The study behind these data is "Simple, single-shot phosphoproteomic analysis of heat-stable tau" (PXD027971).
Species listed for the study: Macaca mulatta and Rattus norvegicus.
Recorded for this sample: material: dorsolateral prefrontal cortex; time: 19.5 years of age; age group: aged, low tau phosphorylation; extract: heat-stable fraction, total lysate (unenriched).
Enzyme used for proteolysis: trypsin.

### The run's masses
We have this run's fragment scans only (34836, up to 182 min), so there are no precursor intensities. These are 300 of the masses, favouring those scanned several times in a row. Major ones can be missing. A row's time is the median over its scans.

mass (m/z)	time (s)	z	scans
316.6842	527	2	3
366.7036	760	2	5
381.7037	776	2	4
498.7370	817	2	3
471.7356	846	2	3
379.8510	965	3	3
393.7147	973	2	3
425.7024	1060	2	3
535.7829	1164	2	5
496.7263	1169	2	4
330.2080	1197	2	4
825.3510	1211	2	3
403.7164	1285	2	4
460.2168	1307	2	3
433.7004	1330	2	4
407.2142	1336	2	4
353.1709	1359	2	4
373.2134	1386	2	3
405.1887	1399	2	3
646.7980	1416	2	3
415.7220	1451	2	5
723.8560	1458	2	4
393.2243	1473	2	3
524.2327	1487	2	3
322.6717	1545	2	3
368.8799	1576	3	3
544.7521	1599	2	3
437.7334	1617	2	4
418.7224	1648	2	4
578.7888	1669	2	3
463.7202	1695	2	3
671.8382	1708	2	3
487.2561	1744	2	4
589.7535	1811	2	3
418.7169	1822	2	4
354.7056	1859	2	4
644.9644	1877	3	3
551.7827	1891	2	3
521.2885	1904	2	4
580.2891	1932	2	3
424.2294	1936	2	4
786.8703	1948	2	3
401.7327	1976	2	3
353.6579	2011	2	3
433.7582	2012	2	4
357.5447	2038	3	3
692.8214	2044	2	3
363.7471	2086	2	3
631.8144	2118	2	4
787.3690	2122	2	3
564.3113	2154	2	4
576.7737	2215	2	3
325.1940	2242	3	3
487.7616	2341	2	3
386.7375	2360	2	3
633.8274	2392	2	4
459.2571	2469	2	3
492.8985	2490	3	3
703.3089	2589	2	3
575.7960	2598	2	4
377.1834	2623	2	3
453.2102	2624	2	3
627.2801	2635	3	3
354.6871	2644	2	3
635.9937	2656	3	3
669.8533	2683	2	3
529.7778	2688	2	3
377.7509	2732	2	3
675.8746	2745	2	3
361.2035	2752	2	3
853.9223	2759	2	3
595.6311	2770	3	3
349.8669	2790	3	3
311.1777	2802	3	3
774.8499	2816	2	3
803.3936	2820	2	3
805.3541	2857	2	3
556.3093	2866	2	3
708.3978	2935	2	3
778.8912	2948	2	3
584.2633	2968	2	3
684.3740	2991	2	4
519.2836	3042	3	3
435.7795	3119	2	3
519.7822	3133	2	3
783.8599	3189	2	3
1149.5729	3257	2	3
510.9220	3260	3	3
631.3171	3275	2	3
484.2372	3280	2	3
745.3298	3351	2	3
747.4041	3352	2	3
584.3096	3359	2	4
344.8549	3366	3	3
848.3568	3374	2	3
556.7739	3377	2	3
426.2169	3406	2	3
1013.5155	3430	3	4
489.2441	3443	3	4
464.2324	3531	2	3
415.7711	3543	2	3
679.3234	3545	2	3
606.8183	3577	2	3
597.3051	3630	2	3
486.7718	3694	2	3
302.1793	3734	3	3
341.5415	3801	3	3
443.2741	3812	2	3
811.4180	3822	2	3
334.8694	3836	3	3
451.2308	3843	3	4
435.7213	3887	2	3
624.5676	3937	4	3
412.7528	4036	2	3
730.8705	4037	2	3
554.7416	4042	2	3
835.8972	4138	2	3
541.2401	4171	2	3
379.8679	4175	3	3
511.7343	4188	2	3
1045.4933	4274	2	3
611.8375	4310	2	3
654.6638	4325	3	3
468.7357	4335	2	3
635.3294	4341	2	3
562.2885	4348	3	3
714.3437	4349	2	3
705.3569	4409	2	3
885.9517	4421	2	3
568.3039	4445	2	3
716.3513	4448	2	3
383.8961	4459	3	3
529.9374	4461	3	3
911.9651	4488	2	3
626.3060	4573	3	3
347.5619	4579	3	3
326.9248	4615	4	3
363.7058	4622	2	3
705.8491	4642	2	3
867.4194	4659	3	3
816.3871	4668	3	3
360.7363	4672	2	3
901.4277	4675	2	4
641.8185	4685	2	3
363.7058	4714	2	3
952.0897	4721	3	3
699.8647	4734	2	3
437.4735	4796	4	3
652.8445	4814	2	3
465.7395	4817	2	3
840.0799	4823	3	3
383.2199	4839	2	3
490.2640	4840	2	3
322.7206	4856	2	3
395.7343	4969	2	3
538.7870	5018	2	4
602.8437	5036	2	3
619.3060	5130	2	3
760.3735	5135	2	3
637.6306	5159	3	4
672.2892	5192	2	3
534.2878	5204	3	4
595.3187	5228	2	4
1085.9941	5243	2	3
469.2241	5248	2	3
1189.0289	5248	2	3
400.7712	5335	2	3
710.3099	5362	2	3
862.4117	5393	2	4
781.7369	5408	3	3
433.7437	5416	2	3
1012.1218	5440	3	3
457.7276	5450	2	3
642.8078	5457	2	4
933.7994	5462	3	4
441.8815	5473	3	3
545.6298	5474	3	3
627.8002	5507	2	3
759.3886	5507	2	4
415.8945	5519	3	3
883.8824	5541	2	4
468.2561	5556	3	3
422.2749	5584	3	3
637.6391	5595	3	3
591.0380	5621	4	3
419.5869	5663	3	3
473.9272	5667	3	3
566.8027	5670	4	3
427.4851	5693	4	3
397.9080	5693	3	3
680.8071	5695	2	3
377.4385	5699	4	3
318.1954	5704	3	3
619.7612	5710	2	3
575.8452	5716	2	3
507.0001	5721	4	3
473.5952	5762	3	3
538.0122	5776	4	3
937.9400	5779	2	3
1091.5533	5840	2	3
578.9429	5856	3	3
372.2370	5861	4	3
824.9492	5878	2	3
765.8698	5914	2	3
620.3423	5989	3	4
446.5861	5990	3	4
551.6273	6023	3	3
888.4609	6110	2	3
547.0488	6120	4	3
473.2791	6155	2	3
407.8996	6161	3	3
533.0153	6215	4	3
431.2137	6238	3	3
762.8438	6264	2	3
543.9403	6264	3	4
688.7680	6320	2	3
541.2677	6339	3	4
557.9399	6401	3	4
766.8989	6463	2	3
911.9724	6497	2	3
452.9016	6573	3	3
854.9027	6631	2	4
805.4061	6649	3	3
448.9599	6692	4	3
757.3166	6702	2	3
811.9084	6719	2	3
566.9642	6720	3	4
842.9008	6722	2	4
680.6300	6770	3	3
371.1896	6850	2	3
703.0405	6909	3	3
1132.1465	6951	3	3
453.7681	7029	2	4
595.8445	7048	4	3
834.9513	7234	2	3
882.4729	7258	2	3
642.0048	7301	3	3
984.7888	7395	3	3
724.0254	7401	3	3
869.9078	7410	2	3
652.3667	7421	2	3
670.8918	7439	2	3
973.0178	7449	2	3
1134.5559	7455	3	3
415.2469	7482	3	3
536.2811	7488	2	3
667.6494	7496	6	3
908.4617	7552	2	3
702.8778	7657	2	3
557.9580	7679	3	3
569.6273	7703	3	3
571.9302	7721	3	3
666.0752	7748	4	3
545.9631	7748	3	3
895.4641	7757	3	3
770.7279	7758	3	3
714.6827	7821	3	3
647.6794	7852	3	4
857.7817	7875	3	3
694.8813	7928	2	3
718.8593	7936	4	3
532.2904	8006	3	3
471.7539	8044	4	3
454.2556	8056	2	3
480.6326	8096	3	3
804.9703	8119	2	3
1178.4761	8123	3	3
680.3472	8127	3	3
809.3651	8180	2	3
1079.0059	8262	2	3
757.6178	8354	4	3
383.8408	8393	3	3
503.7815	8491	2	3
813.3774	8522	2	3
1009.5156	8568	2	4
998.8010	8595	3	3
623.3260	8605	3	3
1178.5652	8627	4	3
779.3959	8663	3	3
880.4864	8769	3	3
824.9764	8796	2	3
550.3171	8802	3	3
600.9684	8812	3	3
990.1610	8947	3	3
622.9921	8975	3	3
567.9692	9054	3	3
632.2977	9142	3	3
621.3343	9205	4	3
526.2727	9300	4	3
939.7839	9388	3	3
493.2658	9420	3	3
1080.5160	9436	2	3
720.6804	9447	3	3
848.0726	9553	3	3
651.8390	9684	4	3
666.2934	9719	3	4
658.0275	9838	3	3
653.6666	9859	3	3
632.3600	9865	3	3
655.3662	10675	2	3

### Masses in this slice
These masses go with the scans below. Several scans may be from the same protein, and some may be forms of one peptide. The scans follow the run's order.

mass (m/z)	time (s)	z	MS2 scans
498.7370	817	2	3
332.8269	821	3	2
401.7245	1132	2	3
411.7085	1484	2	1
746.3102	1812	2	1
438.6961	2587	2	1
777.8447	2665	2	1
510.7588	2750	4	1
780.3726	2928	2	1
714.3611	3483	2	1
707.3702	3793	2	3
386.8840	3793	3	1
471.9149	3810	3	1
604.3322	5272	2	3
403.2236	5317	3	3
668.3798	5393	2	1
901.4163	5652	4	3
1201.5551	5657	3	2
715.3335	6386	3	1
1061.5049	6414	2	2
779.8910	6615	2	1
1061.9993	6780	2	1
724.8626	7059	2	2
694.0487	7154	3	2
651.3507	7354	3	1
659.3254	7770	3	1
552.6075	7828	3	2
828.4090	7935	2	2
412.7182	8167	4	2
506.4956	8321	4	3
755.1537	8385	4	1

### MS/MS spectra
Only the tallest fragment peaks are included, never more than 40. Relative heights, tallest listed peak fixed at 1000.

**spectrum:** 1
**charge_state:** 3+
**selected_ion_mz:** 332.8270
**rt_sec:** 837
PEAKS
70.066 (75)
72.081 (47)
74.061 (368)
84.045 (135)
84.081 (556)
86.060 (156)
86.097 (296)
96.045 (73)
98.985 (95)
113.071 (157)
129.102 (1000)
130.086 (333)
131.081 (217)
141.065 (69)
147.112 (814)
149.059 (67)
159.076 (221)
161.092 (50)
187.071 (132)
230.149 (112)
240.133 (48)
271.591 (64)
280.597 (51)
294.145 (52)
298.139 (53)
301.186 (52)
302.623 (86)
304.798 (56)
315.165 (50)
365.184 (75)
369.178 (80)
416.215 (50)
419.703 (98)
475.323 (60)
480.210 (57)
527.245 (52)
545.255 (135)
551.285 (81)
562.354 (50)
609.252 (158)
Possible identities:
* GTTKEDAM[Oxidation]K: 99%
From: Acyl-CoA-binding protein (DBI, A0A1D5QGH2)
Fragment annotation: y1^2+ (74.061), imm. E-H2O (84.045), imm. K-NH3 (84.081), y1-H2O (129.102), y1-NH3 (130.086), a2 (131.081), b2-H2O (141.065), y1 (147.112), b2 (159.076), y2-CH4SO (230.149), y2 (294.145), y3-CH4SO (301.186), y3 (365.184), y6^2+ (369.178), y4-CH4SO (416.215), y7^2+ (419.703), y4 (480.210), y5-CH4SO (545.255), y5 (609.252)

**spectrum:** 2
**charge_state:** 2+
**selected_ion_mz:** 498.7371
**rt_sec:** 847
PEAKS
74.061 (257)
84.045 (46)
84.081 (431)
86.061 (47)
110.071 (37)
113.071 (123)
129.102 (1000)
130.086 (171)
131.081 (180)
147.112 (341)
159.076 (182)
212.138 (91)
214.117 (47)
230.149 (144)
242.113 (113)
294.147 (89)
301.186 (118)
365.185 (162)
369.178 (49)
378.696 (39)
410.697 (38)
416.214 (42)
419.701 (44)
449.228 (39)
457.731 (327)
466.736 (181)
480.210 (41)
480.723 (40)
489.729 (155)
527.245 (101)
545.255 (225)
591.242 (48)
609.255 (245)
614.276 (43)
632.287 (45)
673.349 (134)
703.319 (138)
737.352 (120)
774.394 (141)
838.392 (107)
The same neutral mass as scan 1, at another charge and at about the same time. Shared peaks include that scan's b2, y1, y2, y3, y4, y5, y6^2+ and y7^2+.
Possible identities:
* GTTKEDAM[Oxidation]K: 99%
From: Acyl-CoA-binding protein (DBI, A0A1D5QGH2)
Fragment annotation: imm. T (74.061), imm. E-H2O (84.045), imm. K-NH3 (84.081), y1-H2O (129.102), y1-NH3 (130.086), a2 (131.081), y1 (147.112), b2 (159.076), y2-CH4SO (230.149), b3-H2O (242.113), y2 (294.147), y3-CH4SO (301.186), y3 (365.185), y6^2+ (369.178), y7-H2O^2+ (410.697), y4-CH4SO (416.214), y7^2+ (419.701), prec-CH4SO^2+ (466.736), y4 (480.210), prec-H2O^2+ (489.729), y5-CH4SO (545.255), y5-H2O (591.242), y5 (609.255), b6-H2O (614.276), b6 (632.287), y6-CH4SO (673.349), b7 (703.319), y6 (737.352), y7-CH4SO (774.394), y7 (838.392)

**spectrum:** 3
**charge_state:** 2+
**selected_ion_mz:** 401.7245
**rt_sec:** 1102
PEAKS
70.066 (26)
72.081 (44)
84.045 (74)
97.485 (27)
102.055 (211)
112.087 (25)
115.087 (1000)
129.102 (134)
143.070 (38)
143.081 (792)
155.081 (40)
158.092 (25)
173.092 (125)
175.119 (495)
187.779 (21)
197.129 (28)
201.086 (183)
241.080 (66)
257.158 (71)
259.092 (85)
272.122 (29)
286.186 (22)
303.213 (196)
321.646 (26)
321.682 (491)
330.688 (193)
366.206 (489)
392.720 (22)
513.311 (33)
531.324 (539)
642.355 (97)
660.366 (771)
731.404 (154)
Possible identities:
* AAEEVKR: 80%
From: Acyl-CoA-binding protein (DBI, A0A1D5QGH2), if the peptide is right
Fragment annotation: imm. V (72.081), imm. E-H2O (84.045), imm. E (102.055), imm. R-NH3 (112.087), a2 (115.087), b2 (143.081), y1-NH3 (158.092), internal-AE-CO (173.092), y1 (175.119), internal-AE (201.086), internal-EE-H2O (241.080), y4-H2O^2+ (257.158), internal-EE (259.092), b3 (272.122), y2-NH3 (286.186), y2 (303.213), y5-H2O^2+ (321.682), y5^2+ (330.688), y6^2+ (366.206), prec-H2O^2+ (392.720), y4-H2O (513.311), y4 (531.324), y5-H2O (642.355), y5 (660.366), y6 (731.404)

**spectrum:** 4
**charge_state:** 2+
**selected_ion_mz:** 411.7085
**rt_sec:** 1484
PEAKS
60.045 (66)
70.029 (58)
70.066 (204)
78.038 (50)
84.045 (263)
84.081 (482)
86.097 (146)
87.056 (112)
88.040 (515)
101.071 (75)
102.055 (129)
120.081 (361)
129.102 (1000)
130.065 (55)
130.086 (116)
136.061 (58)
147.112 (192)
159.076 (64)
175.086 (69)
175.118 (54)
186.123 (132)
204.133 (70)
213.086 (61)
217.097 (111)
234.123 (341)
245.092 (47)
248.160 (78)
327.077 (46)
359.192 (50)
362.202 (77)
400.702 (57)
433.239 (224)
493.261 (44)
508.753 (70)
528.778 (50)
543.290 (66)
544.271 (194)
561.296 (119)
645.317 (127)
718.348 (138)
Possible identities:
* NFQANTK: 99%
From: DnaJ homolog subfamily C member 8 (DNAJC8, A0A1D5QRR4)
Fragment annotation: imm. Q-NH3 (84.045), imm. K-NH3 (84.081), a1 (87.056), imm. Q (101.071), imm. F (120.081), y1-H2O (129.102), y1-NH3 (130.086), y1 (147.112), a2 (234.123), b2-NH3 (245.092), y2 (248.160), y3 (362.202), y4 (433.239), y5-H2O (543.290), y5-NH3 (544.271), y5 (561.296)

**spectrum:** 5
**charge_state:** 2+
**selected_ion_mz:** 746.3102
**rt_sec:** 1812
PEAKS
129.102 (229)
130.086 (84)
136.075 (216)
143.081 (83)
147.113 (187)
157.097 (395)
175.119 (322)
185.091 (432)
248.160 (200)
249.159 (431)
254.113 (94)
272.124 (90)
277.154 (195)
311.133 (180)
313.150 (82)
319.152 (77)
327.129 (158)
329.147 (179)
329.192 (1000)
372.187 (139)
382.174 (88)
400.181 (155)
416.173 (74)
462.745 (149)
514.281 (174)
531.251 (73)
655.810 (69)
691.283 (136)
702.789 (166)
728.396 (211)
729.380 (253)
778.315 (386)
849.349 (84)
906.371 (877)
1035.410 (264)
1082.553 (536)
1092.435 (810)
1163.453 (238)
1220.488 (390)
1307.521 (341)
Possible identities:
* SPSGAGEGASC[Carbamidomethyl]SDGPR: 99%
From: G protein-regulated inducer of neurite outgrowth 1 (GPRIN1, H9FPJ5)
Fragment annotation: a2 (157.097), y1 (175.119), b2 (185.091), b3-H2O (254.113), b3 (272.124), b4-H2O (311.133), internal-PSGA (313.150), b4 (329.147), y3 (329.192), a5 (372.187), b5-H2O (382.174), b5 (400.181), y8-H2O^2+ (416.173), y5 (531.251), y6 (691.283), y15^2+ (702.789), y7 (778.315), y8 (849.349), y9 (906.371), y10 (1035.410), y11 (1092.435), y12 (1163.453), y13 (1220.488), y14 (1307.521)

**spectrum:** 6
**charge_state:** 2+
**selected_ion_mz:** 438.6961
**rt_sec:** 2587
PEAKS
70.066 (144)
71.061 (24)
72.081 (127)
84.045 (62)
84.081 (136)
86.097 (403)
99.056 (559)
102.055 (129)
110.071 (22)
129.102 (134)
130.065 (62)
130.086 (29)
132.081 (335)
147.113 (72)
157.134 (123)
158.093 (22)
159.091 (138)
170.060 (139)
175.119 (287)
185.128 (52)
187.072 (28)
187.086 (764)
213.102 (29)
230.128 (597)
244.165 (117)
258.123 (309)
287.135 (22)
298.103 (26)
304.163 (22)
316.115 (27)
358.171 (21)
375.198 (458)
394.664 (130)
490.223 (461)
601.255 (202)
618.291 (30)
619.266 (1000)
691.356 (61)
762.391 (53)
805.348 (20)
Possible identities:
* AWEDAER: 99%
From: Neurocan core protein (NCAN, A0A5F7ZUP0)
Fragment annotation: imm. E-H2O (84.045), imm. E (102.055), y1-NH3 (158.093), imm. W (159.091), y1 (175.119), internal-DA (187.072), a2 (230.128), b2 (258.123), y2-NH3 (287.135), internal-EDA-H2O (298.103), y2 (304.163), internal-EDA (316.115), y3-NH3 (358.171), y3 (375.198), y6-NH3^2+ (394.664), y4 (490.223), y5-H2O (601.255), y5 (619.266), y6 (805.348)

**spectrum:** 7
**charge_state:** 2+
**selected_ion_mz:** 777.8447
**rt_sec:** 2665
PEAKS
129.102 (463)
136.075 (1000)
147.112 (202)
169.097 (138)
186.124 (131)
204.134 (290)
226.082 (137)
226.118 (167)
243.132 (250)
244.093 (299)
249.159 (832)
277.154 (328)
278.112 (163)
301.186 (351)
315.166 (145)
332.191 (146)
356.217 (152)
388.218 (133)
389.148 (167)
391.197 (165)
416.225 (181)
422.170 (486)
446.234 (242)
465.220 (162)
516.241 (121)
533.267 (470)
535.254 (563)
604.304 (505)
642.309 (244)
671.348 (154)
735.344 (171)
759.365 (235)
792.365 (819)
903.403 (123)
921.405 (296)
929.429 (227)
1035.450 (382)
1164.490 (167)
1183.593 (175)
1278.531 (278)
Possible identities:
* LYNENEGMASNQGK: 99%
From: Transcription elongation factor A like 4 (TCEAL4, F6WKV6)
Fragment annotation: y1-H2O (129.102), imm. Y (136.075), y1 (147.112), y2-H2O (186.124), y2 (204.134), internal-NE-H2O (226.082), internal-NE (244.093), a2 (249.159), b2 (277.154), internal-YN (278.112), y3-NH3 (315.166), y3 (332.191), internal-EGMA (389.148), b3 (391.197), y4 (446.234), y5-NH3 (516.241), y5 (533.267), y6 (604.304), y7 (735.344), y8 (792.365), y9-H2O (903.403), y9 (921.405), y10 (1035.450), y11 (1164.490), y12 (1278.531)

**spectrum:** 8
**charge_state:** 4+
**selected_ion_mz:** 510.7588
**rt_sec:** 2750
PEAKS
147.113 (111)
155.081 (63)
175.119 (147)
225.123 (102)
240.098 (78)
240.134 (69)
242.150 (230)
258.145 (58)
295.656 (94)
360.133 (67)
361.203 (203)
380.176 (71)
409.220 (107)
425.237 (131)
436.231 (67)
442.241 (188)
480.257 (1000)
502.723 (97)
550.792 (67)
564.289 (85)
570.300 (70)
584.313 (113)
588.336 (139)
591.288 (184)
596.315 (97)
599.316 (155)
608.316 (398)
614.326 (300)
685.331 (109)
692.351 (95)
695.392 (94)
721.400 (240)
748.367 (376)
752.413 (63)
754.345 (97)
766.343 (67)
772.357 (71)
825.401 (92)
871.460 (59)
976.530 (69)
Possible identities:
* RVGEQDSAPTQEKPTSPGR: 99%
From: Sorbin and SH3 domain containing 1 (SORBS1, F6QIE2)
Fragment annotation: y1 (175.119), y8^2+ (436.231), b4 (442.241), y10^2+ (550.792), b5 (570.300), y6-H2O (596.315), y11^2+ (599.316), y6 (614.326), b6 (685.331), b7-H2O (754.345), b7 (772.357), y8 (871.460)

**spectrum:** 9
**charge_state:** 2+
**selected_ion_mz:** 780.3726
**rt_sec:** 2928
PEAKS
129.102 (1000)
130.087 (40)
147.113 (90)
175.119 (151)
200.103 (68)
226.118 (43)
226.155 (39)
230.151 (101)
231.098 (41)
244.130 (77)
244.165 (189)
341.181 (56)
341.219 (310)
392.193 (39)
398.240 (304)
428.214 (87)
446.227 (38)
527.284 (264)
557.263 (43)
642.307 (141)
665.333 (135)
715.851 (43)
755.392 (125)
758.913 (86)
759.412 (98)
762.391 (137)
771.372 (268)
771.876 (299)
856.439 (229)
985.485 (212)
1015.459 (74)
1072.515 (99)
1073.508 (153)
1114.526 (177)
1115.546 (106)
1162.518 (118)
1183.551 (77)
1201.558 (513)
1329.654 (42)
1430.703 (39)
Possible identities:
* ETKSEETLDEGPPK: 99%
From: peptidylprolyl isomerase (FKBP3, A0A1D5RJL3)
Fragment annotation: y1-H2O (129.102), y1-NH3 (130.087), y1 (147.113), y2-H2O (226.155), internal-TK (230.151), b2 (231.098), y2 (244.165), b3-H2O (341.181), y3 (341.219), y4 (398.240), b4-H2O (428.214), b4 (446.227), y5 (527.284), b5-H2O (557.263), y6 (642.307), y12^2+ (665.333), y13^2+ (715.851), y7 (755.392), prec-H2O^2+ (771.372), prec-H2O^2+ iso1 (771.876), y8 (856.439), y9 (985.485), b9-H2O (1015.459), y10 (1114.526), b10 (1162.518), y11-H2O (1183.551), y11 (1201.558), y12 (1329.654), y13 (1430.703)

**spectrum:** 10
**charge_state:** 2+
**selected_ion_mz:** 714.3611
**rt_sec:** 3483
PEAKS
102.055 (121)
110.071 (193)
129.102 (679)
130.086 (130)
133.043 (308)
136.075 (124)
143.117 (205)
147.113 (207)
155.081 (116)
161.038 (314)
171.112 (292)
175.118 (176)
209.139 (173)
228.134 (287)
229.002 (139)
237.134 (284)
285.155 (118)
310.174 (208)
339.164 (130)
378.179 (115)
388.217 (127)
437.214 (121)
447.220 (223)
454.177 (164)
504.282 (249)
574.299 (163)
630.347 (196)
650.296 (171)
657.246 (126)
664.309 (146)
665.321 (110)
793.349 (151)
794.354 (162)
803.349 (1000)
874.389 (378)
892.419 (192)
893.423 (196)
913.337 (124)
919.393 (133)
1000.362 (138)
Possible identities:
* AVVNGLAPGSN[Deamidated]GQDK: 85%
From: Sorbin and SH3 domain containing 1 (SORBS1, F6QIE2)
Fragment annotation: y1-H2O (129.102), y1-NH3 (130.086), a2 (143.117), y1 (147.113), b2 (171.112), internal-NGL (285.155), y4 (447.220), y8 (803.349), y9 (874.389)

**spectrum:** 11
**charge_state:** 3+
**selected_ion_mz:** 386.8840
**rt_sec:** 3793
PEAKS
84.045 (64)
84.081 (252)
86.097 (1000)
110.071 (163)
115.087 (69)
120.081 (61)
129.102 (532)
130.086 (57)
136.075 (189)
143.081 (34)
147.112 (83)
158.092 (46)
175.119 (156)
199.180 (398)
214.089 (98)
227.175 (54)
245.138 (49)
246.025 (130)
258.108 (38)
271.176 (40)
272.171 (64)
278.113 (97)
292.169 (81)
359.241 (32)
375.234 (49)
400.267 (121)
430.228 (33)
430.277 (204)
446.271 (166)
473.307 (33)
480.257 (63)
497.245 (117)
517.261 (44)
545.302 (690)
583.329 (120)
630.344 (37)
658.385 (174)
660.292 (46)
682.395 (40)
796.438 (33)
Possible identities:
* AKYNVHATVR: 98%
From: Neurocan core protein (NCAN, A0A5F7ZUP0)
Fragment annotation: imm. K-NH3 (84.081), imm. H (110.071), imm. Y (136.075), y1-NH3 (158.092), y1 (175.119), y5^2+ (292.169), y3 (375.234), y4 (446.271), y8^2+ (480.257), y5 (583.329), y6 (682.395), y7 (796.438)

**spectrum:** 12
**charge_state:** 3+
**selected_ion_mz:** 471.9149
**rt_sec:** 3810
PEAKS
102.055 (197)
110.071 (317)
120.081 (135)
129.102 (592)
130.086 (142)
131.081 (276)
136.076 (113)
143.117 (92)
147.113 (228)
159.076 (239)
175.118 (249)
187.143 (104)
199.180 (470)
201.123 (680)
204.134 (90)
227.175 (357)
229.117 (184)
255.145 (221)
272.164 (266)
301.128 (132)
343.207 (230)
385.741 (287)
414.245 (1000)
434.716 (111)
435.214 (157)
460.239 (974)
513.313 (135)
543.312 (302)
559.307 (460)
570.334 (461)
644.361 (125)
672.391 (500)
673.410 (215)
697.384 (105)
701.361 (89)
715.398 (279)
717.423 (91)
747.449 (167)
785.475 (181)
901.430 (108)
Possible identities:
* ILAGSADSEGVAAPR: 99%
From: Proprotein convertase subtilisin/kexin type 1 inhibitor (PCSK1N, F7G8B6)
Fragment annotation: imm. E (102.055), y1 (175.118), a2 (199.180), b2 (227.175), y2-NH3 (255.145), y3 (343.207), y4 (414.245), y6 (570.334), b10 (901.430)
Probably co-isolated: SAILVPSEK, charge 2, m/z 472.28; its peaks: y1 (147.113), b2 (159.076), y4 (460.239), y5 (559.307), y6 (672.391), y7 (785.475)

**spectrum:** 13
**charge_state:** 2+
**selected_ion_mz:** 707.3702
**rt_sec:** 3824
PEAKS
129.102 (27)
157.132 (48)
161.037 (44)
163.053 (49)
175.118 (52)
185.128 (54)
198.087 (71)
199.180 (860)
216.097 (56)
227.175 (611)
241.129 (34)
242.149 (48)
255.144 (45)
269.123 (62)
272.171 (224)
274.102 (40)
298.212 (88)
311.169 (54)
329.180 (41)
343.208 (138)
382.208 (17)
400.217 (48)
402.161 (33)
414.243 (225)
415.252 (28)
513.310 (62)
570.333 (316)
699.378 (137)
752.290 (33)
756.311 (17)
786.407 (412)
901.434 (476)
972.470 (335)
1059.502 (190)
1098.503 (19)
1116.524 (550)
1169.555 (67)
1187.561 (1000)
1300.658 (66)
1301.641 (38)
Same neutral mass as scan 12, in a different charge state and at about the same time. Shared peaks include that scan's b2, y1, y3, y4 and y6.
Possible identities:
* ILAGSADSEGVAAPR: 99%
From: Proprotein convertase subtilisin/kexin type 1 inhibitor (PCSK1N, F7G8B6)
Fragment annotation: internal-LA-CO (157.132), y1 (175.118), internal-LA (185.128), internal-AGS-H2O (198.087), a2 (199.180), internal-AGS (216.097), b2 (227.175), internal-LAG (242.149), y2-NH3 (255.144), y2 (272.171), internal-SAD (274.102), b3 (298.212), internal-LAGS (329.180), y3 (343.208), y4 (414.243), y6 (570.333), y7 (699.378), y8 (786.407), y10 (972.470), y11 (1059.502), y12 (1116.524), y13-H2O (1169.555), y13 (1187.561)

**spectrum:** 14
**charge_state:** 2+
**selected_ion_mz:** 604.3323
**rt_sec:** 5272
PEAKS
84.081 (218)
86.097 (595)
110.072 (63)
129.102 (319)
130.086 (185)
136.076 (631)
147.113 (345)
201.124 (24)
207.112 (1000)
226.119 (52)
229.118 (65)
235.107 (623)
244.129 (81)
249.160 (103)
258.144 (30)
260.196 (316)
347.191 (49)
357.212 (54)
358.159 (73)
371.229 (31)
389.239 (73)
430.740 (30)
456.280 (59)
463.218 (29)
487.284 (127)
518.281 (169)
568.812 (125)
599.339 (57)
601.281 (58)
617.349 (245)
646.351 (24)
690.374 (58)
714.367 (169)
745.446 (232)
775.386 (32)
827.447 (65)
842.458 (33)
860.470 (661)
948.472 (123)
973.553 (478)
Possible identities:
* AYIDKVEELK: 99%
From: Acyl-CoA-binding protein (DBI, A0A1D5QGH2)
Fragment annotation: imm. K-NH3 (84.081), imm. L/I (86.097), y1-H2O (129.102), y1-NH3 (130.086), imm. Y (136.076), y1 (147.113), internal-ID-CO (201.124), a2 (207.112), internal-ID (229.118), b2 (235.107), internal-DK (244.129), y2 (260.196), internal-IDK (357.212), internal-VEE (358.159), y3-H2O (371.229), y3 (389.239), y7^2+ (430.740), internal-IDKV (456.280), b4 (463.218), y8^2+ (487.284), y4 (518.281), y9^2+ (568.812), y5-H2O (599.339), y5 (617.349), b6 (690.374), y6 (745.446), y7-H2O (842.458), y7 (860.470), b8 (948.472), y8 (973.553)

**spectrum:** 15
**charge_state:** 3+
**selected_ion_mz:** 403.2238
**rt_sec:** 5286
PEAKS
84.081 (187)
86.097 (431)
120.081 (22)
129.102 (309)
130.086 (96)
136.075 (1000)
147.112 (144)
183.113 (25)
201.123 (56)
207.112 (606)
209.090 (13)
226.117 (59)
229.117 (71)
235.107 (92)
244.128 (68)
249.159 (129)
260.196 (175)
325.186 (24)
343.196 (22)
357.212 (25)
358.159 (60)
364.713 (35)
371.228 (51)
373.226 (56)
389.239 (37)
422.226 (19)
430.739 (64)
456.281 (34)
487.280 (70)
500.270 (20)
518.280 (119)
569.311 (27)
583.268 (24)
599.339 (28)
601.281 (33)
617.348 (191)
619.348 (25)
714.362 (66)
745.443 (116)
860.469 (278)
Same neutral mass as scan 14, at another charge and at about the same time. Recurring here: that scan's y2, y3, y4, y5, y6, y7, y7^2+ and y8^2+.
Possible identities:
* AYIDKVEELK: 99%
From: Acyl-CoA-binding protein (DBI, A0A1D5QGH2)
Fragment annotation: imm. K-NH3 (84.081), imm. L/I (86.097), y1-H2O (129.102), y1-NH3 (130.086), imm. Y (136.075), y1 (147.112), internal-ID-CO (201.123), a2 (207.112), internal-ID (229.117), b2 (235.107), internal-DK (244.128), y2 (260.196), internal-DKV (343.196), internal-IDK (357.212), internal-VEE (358.159), y6-NH3^2+ (364.713), y3-H2O (371.228), y6^2+ (373.226), y3 (389.239), y7-NH3^2+ (422.226), y7^2+ (430.739), internal-IDKV (456.281), y8^2+ (487.280), y4-H2O (500.270), y4 (518.280), y5-H2O (599.339), y5 (617.348), y6 (745.443), y7 (860.469)

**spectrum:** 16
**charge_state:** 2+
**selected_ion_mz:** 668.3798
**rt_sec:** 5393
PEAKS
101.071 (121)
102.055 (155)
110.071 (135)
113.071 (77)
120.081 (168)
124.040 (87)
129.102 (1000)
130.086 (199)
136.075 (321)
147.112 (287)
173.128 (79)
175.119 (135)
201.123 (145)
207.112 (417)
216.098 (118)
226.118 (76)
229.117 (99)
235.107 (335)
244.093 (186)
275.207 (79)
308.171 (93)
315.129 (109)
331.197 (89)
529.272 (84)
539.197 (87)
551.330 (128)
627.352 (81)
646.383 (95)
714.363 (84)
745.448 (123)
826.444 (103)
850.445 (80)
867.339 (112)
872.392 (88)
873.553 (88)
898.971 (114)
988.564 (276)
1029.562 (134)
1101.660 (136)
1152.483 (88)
Compared with scan 14, this peptide measures about 128.10 Da heavier. Recurring here: that scan's b2 and y1. Moved by the same mass: scan 14's y4 to 646.383 (y5 here), y5 to 745.448 (y6 here), y6 to 873.553 (y7 here), y7 to 988.564 (y8 here), y8 to 1101.660 (y9 here).
Possible identities:
* AYIDKVEELKK: 99%
From: Acyl-CoA-binding protein (DBI, A0A1D5QGH2)
Fragment annotation: imm. E (102.055), y1-H2O (129.102), y1-NH3 (130.086), imm. Y (136.075), y1 (147.112), a2 (207.112), b2 (235.107), y2 (275.207), y9^2+ (551.330), y5 (646.383), y6 (745.448), y7 (873.553), y8 (988.564), y9 (1101.660)

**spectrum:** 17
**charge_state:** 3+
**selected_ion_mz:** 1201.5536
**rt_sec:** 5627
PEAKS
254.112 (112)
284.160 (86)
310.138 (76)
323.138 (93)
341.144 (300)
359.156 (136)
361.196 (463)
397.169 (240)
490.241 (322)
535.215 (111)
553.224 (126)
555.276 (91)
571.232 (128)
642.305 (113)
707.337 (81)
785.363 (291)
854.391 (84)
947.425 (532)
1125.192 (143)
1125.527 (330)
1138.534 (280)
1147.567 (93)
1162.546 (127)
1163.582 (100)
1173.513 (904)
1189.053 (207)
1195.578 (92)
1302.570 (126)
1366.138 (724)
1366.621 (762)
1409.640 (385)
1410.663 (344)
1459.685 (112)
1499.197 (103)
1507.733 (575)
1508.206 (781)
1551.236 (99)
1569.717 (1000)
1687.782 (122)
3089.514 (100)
Possible identities:
* ETPSSSPVSPQETPQHESKPGLEPEPSSADEWR: 90%
From: Sorbin and SH3 domain containing 1 (SORBS1, F6QIE2)
Fragment annotation: internal-SPV (284.160), b3-H2O (310.138), internal-QET-H2O (341.144), internal-QET (359.156), y2 (361.196), b4-H2O (397.169), y3 (490.241), internal-PSSSPV (555.276), b6-H2O (571.232), b8 (785.363), b9-H2O (854.391), y8 (947.425), y20^2+ (1138.534), y10 (1173.513), y21^2+ (1189.053), y11 (1302.570), y24^2+ (1366.138), y25^2+ (1409.640), y27-NH3^2+ (1499.197), y27^2+ (1507.733), y28^2+ (1551.236), y14 (1569.717)

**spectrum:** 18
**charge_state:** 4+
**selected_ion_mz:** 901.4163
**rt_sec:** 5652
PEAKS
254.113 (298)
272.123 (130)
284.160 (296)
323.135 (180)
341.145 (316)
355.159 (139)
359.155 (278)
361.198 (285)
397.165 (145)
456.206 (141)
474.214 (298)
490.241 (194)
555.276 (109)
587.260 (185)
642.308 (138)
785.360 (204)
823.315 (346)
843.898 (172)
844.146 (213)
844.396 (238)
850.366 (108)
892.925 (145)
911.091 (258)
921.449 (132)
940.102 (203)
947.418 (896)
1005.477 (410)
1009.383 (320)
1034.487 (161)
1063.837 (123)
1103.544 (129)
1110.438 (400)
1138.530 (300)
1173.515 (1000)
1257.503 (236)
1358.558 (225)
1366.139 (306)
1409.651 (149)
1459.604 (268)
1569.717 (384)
Same neutral mass as scan 17, at another charge and at about the same time. The peaks in common include that scan's y2, y3, y8, y10, y14, y20^2+, y24^2+ and y25^2+.
Possible identities:
* ETPSSSPVSPQETPQHESKPGLEPEPSSADEWR: 90%
From: Sorbin and SH3 domain containing 1 (SORBS1, F6QIE2)
Fragment annotation: internal-PSS-H2O (254.113), internal-PSS (272.123), internal-SPV (284.160), internal-QET-H2O (341.145), internal-PQE (355.159), internal-QET (359.155), y2 (361.198), internal-PQET (456.206), y8^2+ (474.214), y3 (490.241), internal-PSSSPV (555.276), y10^2+ (587.260), b8 (785.360), y31^4+ (843.898), y31^4+ iso1 (844.146), y31^4+ iso2 (844.396), y7 (850.366), y16^2+ (892.925), y24^3+ (911.091), y25^3+ (940.102), y8 (947.418), y27^3+ (1005.477), y28^3+ (1034.487), y20^2+ (1138.530), y10 (1173.515), y24^2+ (1366.139), y25^2+ (1409.651), y14 (1569.717)

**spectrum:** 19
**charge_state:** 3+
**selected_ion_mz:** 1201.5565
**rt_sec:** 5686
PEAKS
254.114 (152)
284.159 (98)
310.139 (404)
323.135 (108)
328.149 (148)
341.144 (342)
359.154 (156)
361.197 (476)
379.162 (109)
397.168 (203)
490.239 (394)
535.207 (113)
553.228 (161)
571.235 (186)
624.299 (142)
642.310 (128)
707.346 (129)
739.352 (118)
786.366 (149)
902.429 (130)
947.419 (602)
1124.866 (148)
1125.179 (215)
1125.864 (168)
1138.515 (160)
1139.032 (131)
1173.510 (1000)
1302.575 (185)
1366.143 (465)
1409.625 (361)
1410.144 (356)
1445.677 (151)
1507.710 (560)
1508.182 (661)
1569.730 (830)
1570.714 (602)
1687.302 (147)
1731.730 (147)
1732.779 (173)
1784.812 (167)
Same precursor as scan 17. The peaks in common include scan 17's y8, y10, y11, y14, y20^2+, y24^2+, y25^2+ and y27^2+.
Possible identities:
* ETPSSSPVSPQETPQHESKPGLEPEPSSADEWR: 90%
From: Sorbin and SH3 domain containing 1 (SORBS1, F6QIE2)
Fragment annotation: internal-SPV (284.159), b3-H2O (310.139), b3 (328.149), internal-QET-H2O (341.144), internal-QET (359.154), y2 (361.197), b4-H2O (397.168), y3 (490.239), b6-H2O (571.235), internal-PQHESK (707.346), y8 (947.419), y20^2+ (1138.515), y10 (1173.510), y11 (1302.575), y24^2+ (1366.143), y25^2+ (1409.625), y27^2+ (1507.710), y14 (1569.730), y16 (1784.812)

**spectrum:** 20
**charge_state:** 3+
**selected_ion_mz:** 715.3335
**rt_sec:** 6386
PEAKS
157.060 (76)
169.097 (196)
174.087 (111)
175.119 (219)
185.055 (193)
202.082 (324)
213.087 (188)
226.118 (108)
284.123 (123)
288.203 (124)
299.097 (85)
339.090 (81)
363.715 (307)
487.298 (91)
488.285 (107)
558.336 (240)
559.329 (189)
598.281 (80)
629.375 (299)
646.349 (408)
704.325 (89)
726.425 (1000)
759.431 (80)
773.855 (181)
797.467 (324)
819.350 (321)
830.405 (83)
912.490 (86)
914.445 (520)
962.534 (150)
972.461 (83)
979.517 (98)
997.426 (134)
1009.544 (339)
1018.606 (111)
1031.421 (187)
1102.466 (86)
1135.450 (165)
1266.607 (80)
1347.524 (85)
Possible identities:
* NSDPALGLDDDPDAPAAQLAR and a sodium ion in place of a proton (+21.982 Da), position not fixed by the fragments: 90%
From: Proprotein convertase subtilisin/kexin type 1 inhibitor (PCSK1N, F7G8B6)
Fragment annotation: internal-PA (169.097), a2 (174.087), y1 (175.119), b2-NH3 (185.055), b2 (202.082), internal-DP (213.087), internal-DPA (284.123), b3-H2O (299.097), y7^2+ (363.715), y4 (487.298), y5 (558.336), b6 (598.281), y6 (629.375), y7 (726.425), y15^2+ (773.855), y8 (797.467), y16^2+ (830.405), y9 (912.490), y18^2+ (914.445), y10 (1009.544), b11 (1135.450), b13 (1347.524)

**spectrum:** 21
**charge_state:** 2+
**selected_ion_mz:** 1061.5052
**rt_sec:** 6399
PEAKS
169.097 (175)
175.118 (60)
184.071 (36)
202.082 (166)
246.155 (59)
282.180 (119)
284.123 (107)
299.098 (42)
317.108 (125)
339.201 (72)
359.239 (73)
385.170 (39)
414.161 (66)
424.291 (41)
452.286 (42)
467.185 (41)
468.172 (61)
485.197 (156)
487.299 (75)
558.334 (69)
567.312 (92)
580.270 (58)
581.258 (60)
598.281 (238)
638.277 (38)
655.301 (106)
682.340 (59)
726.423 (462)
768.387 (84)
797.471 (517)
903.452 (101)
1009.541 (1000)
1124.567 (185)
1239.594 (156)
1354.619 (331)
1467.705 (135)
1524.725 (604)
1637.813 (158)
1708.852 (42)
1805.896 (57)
Compared with scan 20, the neutral mass is about 21.98 Da lighter. Shared peaks include that scan's b2, b6, y1, y4, y5, y7 and y10. Moved by the same mass, divided by the ion's charge: that scan's y18^2+ to 903.452.
Possible identities:
* NSDPALGLDDDPDAPAAQLAR: 99%
From: Proprotein convertase subtilisin/kexin type 1 inhibitor (PCSK1N, F7G8B6)
Fragment annotation: internal-PA (169.097), y1 (175.118), b2-H2O (184.071), b2 (202.082), y2 (246.155), internal-PAL (282.180), internal-DPA (284.123), b3-H2O (299.098), b3 (317.108), internal-PALG (339.201), y3 (359.239), b4 (414.161), internal-PALGL (452.286), b5-H2O (467.185), b5-NH3 (468.172), b5 (485.197), y4 (487.299), y5 (558.334), internal-PALGLD (567.312), b6-H2O (580.270), b6-NH3 (581.258), b6 (598.281), b7-NH3 (638.277), b7 (655.301), y7 (726.423), b8 (768.387), y18^2+ (903.452), y10 (1009.541), y11 (1124.567), y12 (1239.594), y13 (1354.619), y14 (1467.705), y15 (1524.725), y16 (1637.813), y17 (1708.852), y18 (1805.896)

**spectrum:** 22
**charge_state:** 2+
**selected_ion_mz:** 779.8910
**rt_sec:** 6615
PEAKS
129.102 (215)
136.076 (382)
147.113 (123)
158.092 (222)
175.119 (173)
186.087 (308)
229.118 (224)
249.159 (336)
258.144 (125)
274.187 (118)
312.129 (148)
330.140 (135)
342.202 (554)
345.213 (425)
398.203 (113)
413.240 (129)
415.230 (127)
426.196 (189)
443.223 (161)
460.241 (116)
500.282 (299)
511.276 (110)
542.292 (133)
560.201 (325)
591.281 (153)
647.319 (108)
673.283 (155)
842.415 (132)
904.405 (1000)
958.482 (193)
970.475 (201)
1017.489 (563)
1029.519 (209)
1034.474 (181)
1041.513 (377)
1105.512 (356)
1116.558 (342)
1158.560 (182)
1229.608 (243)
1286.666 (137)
Possible identities:
* NASGLVLPTDMDPTK: 99%
From: Sorbin and SH3 domain containing 1 (SORBS1, F6QIE2)
Fragment annotation: y1-H2O (129.102), y1 (147.113), a2 (158.092), b2 (186.087), internal-SGL (258.144), b4-H2O (312.129), b4 (330.140), y3 (345.213), a5 (415.230), b5-NH3 (426.196), b5 (443.223), y4 (460.241), b6 (542.292), internal-PTDMD (560.201), y5 (591.281), y8 (904.405), y9 (1017.489), y10 (1116.558), y12 (1286.666)

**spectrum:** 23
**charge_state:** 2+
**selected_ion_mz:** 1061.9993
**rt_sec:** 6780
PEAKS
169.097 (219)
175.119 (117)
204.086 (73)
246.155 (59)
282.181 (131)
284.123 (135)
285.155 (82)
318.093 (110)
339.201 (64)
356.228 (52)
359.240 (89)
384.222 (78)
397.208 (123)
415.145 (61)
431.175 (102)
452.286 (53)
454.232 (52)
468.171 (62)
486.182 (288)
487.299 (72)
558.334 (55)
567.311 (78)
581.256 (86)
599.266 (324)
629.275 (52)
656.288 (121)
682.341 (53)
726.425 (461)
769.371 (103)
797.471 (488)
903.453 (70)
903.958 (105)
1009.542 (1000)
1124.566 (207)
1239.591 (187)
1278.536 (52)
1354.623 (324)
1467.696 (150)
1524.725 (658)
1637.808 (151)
Compared with scan 21, this peptide measures about 0.99 Da heavier. Shared peaks include scan 21's y10, y11, y12, y13, y14, y15, y16 and y18^2+. Moved by the same mass: that scan's b3 to 318.093, b4 to 415.145, b5 to 486.182, b6 to 599.266, b7 to 656.288.
Possible identities:
* N[Deamidated]SDPALGLDDDPDAPAAQLAR: 98%
From: Proprotein convertase subtilisin/kexin type 1 inhibitor (PCSK1N, F7G8B6)
Fragment annotation: internal-PA (169.097), y1 (175.119), y2 (246.155), internal-PAL (282.181), internal-DPA (284.123), b3 (318.093), internal-PALG (339.201), y3 (359.240), internal-AAQL (384.222), internal-DPAL (397.208), b4 (415.145), internal-PALGL (452.286), b5-H2O (468.171), b5 (486.182), y4 (487.299), y5 (558.334), internal-PALGLD (567.311), b6-H2O (581.256), b6 (599.266), b7 (656.288), y7 (726.425), b8 (769.371), y18^2+ (903.453), y18^2+ iso1 (903.958), y10 (1009.542), y11 (1124.566), y12 (1239.591), y13 (1354.623), y14 (1467.696), y15 (1524.725), y16 (1637.808)

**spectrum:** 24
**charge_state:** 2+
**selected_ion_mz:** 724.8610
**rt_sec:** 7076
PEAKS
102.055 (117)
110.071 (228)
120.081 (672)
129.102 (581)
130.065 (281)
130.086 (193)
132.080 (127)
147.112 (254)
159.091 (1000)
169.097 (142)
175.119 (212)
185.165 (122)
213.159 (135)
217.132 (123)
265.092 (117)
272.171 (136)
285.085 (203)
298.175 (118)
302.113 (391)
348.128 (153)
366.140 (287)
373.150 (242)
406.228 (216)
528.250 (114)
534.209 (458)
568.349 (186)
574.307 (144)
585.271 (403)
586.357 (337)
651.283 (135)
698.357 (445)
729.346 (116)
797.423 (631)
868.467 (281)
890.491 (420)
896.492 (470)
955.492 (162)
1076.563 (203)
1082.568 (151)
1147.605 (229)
Possible identities:
* WDAWNELKGTTK: 90%
From: Acyl-CoA-binding protein (DBI, A0A1D5QGH2)
Fragment annotation: imm. E (102.055), y1-H2O (129.102), y1-NH3 (130.086), y1 (147.112), imm. W (159.091), b2 (302.113), b3 (373.150), y4 (406.228), y10^2+ (574.307), y8 (890.491), y9 (1076.563), y10 (1147.605)

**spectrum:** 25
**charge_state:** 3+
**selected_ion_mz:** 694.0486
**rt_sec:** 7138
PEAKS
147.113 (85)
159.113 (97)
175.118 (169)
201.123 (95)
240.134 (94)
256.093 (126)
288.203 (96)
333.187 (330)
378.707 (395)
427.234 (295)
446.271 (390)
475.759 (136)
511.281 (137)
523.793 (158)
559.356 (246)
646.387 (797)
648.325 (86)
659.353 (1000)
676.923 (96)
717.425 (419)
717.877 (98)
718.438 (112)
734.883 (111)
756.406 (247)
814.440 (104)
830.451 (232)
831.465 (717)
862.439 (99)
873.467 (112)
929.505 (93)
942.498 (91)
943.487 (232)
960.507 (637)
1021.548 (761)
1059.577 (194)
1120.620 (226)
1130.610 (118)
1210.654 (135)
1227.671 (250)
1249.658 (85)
Possible identities:
* KGTVLCGPPPAVENASLIGTR: 99%
From: Neurocan core protein (NCAN, A0A5F7ZUP0)
Fragment annotation: y1 (175.118), internal-TV (201.123), y3 (333.187), b8^2+ (378.707), b9^2+ (427.234), y4 (446.271), b10^2+ (475.759), b11^2+ (511.281), y5 (559.356), y6 (646.387), b7 (659.353), y7 (717.425), b15^2+ (717.877), b8 (756.406), y8-NH3 (814.440), y8 (831.465), y9-H2O (942.498), y9-NH3 (943.487), y9 (960.507), b11 (1021.548), y10 (1059.577), b12 (1120.620), y11 (1130.610), y12 (1227.671), b13 (1249.658)

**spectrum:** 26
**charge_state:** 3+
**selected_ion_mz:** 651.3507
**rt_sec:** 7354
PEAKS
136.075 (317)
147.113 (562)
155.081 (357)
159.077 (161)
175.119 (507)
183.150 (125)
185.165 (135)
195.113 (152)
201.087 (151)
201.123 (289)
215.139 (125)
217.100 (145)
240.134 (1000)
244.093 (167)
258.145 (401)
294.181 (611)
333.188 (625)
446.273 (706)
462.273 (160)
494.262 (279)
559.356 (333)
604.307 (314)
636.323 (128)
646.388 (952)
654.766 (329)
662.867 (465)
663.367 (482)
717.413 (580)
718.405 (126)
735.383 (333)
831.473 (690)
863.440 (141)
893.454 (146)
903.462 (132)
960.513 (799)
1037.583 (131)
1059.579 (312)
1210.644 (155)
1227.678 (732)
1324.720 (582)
Compared with scan 25, the neutral mass is about 128.09 Da lighter. The peaks in common include that scan's y3, y4, y5, y6, y8, y9, y10 and y12. Moved by the same mass: scan 25's b11 to 893.454 (b9 here).
Possible identities:
* TVLC[Carbamidomethyl]GPPPAVENASLIGTR: 99%
From: Neurocan core protein (NCAN, A0A5F7ZUP0)
Fragment annotation: internal-GP (155.081), internal-AS (159.077), y1 (175.119), internal-PP (195.113), b2 (201.123), internal-EN (244.093), y3 (333.188), y4 (446.273), internal-PPPAV (462.273), internal-PPAVE (494.262), y5 (559.356), y6 (646.388), y13^2+ (662.867), y13^2+ iso1 (663.367), y8 (831.473), b9 (893.454), y9 (960.513), y10 (1059.579), y12-NH3 (1210.644), y12 (1227.678), y13 (1324.720)

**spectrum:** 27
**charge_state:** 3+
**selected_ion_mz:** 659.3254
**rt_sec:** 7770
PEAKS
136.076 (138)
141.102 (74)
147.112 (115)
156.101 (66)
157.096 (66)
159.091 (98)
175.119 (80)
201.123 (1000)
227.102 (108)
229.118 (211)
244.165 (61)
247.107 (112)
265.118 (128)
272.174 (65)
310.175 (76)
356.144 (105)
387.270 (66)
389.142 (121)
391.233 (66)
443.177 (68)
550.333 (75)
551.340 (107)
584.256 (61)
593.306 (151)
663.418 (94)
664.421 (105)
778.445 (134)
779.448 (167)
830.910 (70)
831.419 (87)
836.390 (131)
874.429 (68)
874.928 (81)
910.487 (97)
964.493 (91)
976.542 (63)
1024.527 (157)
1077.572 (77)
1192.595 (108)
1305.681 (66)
Possible identities:
* DISPEEIDLKNEPWYK: 99%
From: Sorbin and SH3 domain containing 1 (SORBS1, F6QIE2)
Fragment annotation: imm. Y (136.076), y1 (147.112), imm. W (159.091), a2 (201.123), internal-PE (227.102), b2 (229.118), y2 (310.175), internal-PEE (356.144), internal-SPEE (443.177), internal-PEEID (584.256), y4 (593.306), y13^2+ (830.910), y13^2+ iso1 (831.419), y6 (836.390), y14^2+ (874.429), y14^2+ iso1 (874.928), y7 (964.493), y8 (1077.572), y9 (1192.595), y10 (1305.681)

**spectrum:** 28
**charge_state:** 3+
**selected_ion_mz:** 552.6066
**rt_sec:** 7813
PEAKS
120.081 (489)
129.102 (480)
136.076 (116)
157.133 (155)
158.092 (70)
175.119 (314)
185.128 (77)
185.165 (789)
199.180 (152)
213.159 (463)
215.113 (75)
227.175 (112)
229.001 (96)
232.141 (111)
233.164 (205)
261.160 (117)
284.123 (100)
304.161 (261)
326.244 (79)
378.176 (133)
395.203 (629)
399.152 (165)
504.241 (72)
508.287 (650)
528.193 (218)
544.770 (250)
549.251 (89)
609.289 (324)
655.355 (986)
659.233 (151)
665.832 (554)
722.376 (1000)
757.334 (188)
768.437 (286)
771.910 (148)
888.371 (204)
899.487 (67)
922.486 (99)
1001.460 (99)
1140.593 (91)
Possible identities:
* TKPADDEMLFIYGR: 98%
From: Acyl-CoA-binding protein (DBI, A0A1D5QGH2)
Fragment annotation: imm. F (120.081), imm. Y (136.076), y1-NH3 (158.092), y1 (175.119), y2-NH3 (215.113), y2 (232.141), internal-LF-CO (233.164), internal-LF (261.160), internal-PAD (284.123), y3-NH3 (378.176), y3 (395.203), internal-PADD (399.152), y4 (508.287), internal-PADDE (528.193), y5 (655.355), internal-PADDEM (659.233), b7 (757.334), y6 (768.437), b8 (888.371), y7 (899.487), b9 (1001.460)

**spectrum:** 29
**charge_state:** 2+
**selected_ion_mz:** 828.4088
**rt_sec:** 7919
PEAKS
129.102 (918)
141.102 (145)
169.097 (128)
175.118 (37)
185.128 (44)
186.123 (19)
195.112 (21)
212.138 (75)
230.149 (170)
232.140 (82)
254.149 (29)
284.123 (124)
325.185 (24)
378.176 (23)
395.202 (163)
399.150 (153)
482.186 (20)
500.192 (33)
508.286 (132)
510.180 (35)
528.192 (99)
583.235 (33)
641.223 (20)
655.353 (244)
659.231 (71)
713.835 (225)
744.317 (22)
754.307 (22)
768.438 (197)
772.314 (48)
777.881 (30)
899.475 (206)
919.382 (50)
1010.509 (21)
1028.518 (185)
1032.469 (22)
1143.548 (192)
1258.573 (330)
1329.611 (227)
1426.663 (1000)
The same neutral mass as scan 28, in a different charge state, but 2 min later. Recurring here: scan 28's y1, y2, y3, y4, y5, y6 and y7.
Possible identities:
* TKPADDEMLFIYGR: 99%
From: Acyl-CoA-binding protein (DBI, A0A1D5QGH2)
Fragment annotation: internal-PA-CO (141.102), internal-PA (169.097), y1 (175.118), b2-H2O (212.138), b2 (230.149), y2 (232.140), internal-PAD (284.123), y3-NH3 (378.176), y3 (395.202), internal-PADD (399.150), y4 (508.286), internal-PADDE (528.192), y5 (655.353), internal-PADDEM (659.231), y12^2+ (713.835), y6 (768.438), y13^2+ (777.881), y7 (899.475), y8-H2O (1010.509), y8 (1028.518), y9 (1143.548), y10 (1258.573), y11 (1329.611), y12 (1426.663)

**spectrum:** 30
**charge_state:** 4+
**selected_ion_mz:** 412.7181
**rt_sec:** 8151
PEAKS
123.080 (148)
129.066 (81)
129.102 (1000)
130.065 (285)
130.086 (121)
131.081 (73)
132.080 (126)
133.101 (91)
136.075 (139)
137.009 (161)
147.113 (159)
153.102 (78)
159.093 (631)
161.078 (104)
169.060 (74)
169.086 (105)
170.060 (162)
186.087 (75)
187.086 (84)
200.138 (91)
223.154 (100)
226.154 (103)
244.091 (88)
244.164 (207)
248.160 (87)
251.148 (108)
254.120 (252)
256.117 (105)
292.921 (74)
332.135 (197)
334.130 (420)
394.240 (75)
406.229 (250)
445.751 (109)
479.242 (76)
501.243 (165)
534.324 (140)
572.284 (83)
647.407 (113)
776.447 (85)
Against scan 24, the neutral mass is about 199.14 Da heavier. The peaks in common include that scan's y1 and y4. Moved by the same mass: that scan's b2 to 501.243 (b4 here), b3 to 572.284 (b5 here).
Possible identities:
* AKWDAWNELKGTTK: 99%
From: Acyl-CoA-binding protein (DBI, A0A1D5QGH2)
Fragment annotation: y1-H2O (129.102), y1-NH3 (130.086), y1 (147.113), imm. W (159.093), b2 (200.138), y2 (248.160), y4 (406.229), y8^2+ (445.751), b4 (501.243), y5 (534.324), b5 (572.284), y6 (647.407), y7 (776.447)

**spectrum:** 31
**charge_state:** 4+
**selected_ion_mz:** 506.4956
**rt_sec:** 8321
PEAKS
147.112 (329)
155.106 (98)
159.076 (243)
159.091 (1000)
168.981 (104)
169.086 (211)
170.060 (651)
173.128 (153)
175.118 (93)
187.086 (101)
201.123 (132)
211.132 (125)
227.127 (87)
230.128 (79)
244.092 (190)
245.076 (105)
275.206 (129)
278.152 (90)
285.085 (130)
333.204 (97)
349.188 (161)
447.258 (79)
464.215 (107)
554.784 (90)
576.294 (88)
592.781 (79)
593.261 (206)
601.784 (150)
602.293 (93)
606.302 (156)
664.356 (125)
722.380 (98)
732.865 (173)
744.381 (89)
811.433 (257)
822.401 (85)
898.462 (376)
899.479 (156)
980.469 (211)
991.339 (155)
Possible identities:
* WDAWNELKGTTKEDAMK: 99%
From: Acyl-CoA-binding protein (DBI, A0A1D5QGH2)
Fragment annotation: y1 (147.112), imm. W (159.091), y2 (278.152), y3 (349.188), y4 (464.215), y10^2+ (554.784), y5 (593.261), y13^2+ (732.865), y7 (822.401), y9 (980.469)

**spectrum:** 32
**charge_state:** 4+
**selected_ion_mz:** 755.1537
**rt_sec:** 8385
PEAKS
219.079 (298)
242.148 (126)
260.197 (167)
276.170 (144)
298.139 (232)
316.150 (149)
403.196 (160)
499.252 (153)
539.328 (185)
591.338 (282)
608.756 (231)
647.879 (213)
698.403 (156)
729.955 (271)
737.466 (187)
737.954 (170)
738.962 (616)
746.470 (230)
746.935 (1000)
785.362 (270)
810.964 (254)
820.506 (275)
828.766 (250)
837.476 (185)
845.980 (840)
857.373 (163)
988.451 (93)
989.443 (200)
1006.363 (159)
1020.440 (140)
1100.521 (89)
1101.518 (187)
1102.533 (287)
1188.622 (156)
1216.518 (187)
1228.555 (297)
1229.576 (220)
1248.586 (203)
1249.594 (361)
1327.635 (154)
Possible identities:
* DSILNPSDKEEVPTPTLGSITIPRPQGR: 90%
From: DENN domain containing 1A (DENND1A, F7HC26)
Fragment annotation: b3-H2O (298.139), b3 (316.150), y11^2+ (591.338), y12^2+ (647.879), y13^2+ (698.403), y14^2+ (746.935), y16-NH3^2+ (837.476), y16^2+ (845.980), b11 (1228.555), b12 (1327.635)

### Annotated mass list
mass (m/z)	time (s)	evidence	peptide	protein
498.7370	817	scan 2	GTTKEDAM[Oxidation]K	DBI
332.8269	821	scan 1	GTTKEDAM[Oxidation]K	DBI
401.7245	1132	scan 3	AAEEVKR (uncertain)	DBI, if the peptide is right
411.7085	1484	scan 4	NFQANTK	DNAJC8
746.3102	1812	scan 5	SPSGAGEGASC[Carbamidomethyl]SDGPR	GPRIN1
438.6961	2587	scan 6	AWEDAER	NCAN
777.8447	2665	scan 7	LYNENEGMASNQGK	TCEAL4
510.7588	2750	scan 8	RVGEQDSAPTQEKPTSPGR	SORBS1
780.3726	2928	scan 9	ETKSEETLDEGPPK	FKBP3
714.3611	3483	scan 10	AVVNGLAPGSN[Deamidated]GQDK	SORBS1
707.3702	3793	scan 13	ILAGSADSEGVAAPR	PCSK1N
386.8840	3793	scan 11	AKYNVHATVR	NCAN
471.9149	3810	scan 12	ILAGSADSEGVAAPR	PCSK1N
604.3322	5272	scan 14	AYIDKVEELK	DBI
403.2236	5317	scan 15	AYIDKVEELK	DBI
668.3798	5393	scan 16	AYIDKVEELKK	DBI
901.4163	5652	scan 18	ETPSSSPVSPQETPQHESKPGLEPEPSSADEWR	SORBS1
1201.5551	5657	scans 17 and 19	ETPSSSPVSPQETPQHESKPGLEPEPSSADEWR	SORBS1
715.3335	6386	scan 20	NSDPALGLDDDPDAPAAQLAR + a sodium ion in place of a proton (+21.982 Da) (site open)	PCSK1N
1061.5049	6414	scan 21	NSDPALGLDDDPDAPAAQLAR	PCSK1N
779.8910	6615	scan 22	NASGLVLPTDMDPTK	SORBS1
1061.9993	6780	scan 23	N[Deamidated]SDPALGLDDDPDAPAAQLAR	PCSK1N
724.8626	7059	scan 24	WDAWNELKGTTK	DBI
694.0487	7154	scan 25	KGTVLCGPPPAVENASLIGTR	NCAN
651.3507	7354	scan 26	TVLC[Carbamidomethyl]GPPPAVENASLIGTR	NCAN
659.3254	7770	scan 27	DISPEEIDLKNEPWYK	SORBS1
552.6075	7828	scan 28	TKPADDEMLFIYGR	DBI
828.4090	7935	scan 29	TKPADDEMLFIYGR	DBI
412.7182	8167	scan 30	AKWDAWNELKGTTK	DBI
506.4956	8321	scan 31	WDAWNELKGTTKEDAMK	DBI
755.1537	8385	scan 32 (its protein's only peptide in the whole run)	DSILNPSDKEEVPTPTLGSITIPRPQGR	DENND1A (rests on one peptide)

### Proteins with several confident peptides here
- Scans 1, 2, 14, 15, 16, 24, 28, 29, 30 and 31: 7 peptides of Acyl-CoA-binding protein (DBI, A0A1D5QGH2). These scans cover residues 78-91 and 114-143 of its 147 residues. Scan 3 may belong here too.
- Scans 6, 11, 25 and 26: 4 peptides of Neurocan core protein (NCAN, A0A5F7ZUP0). These scans cover residues 1107-1113, 1209-1229 and 1231-1240 of its 1320 residues.
- Scans 8, 10, 17, 18, 19, 22 and 27: 5 peptides of Sorbin and SH3 domain containing 1 (SORBS1, F6QIE2). These scans cover residues 11-25, 49-63, 81-113, 212-230 and 385-400 of its 1358 residues.
- Scans 12, 13, 20, 21 and 23: 2 peptides of Proprotein convertase subtilisin/kexin type 1 inhibitor (PCSK1N, F7G8B6). These scans cover residues 119-139 and 203-217 of its 261 residues.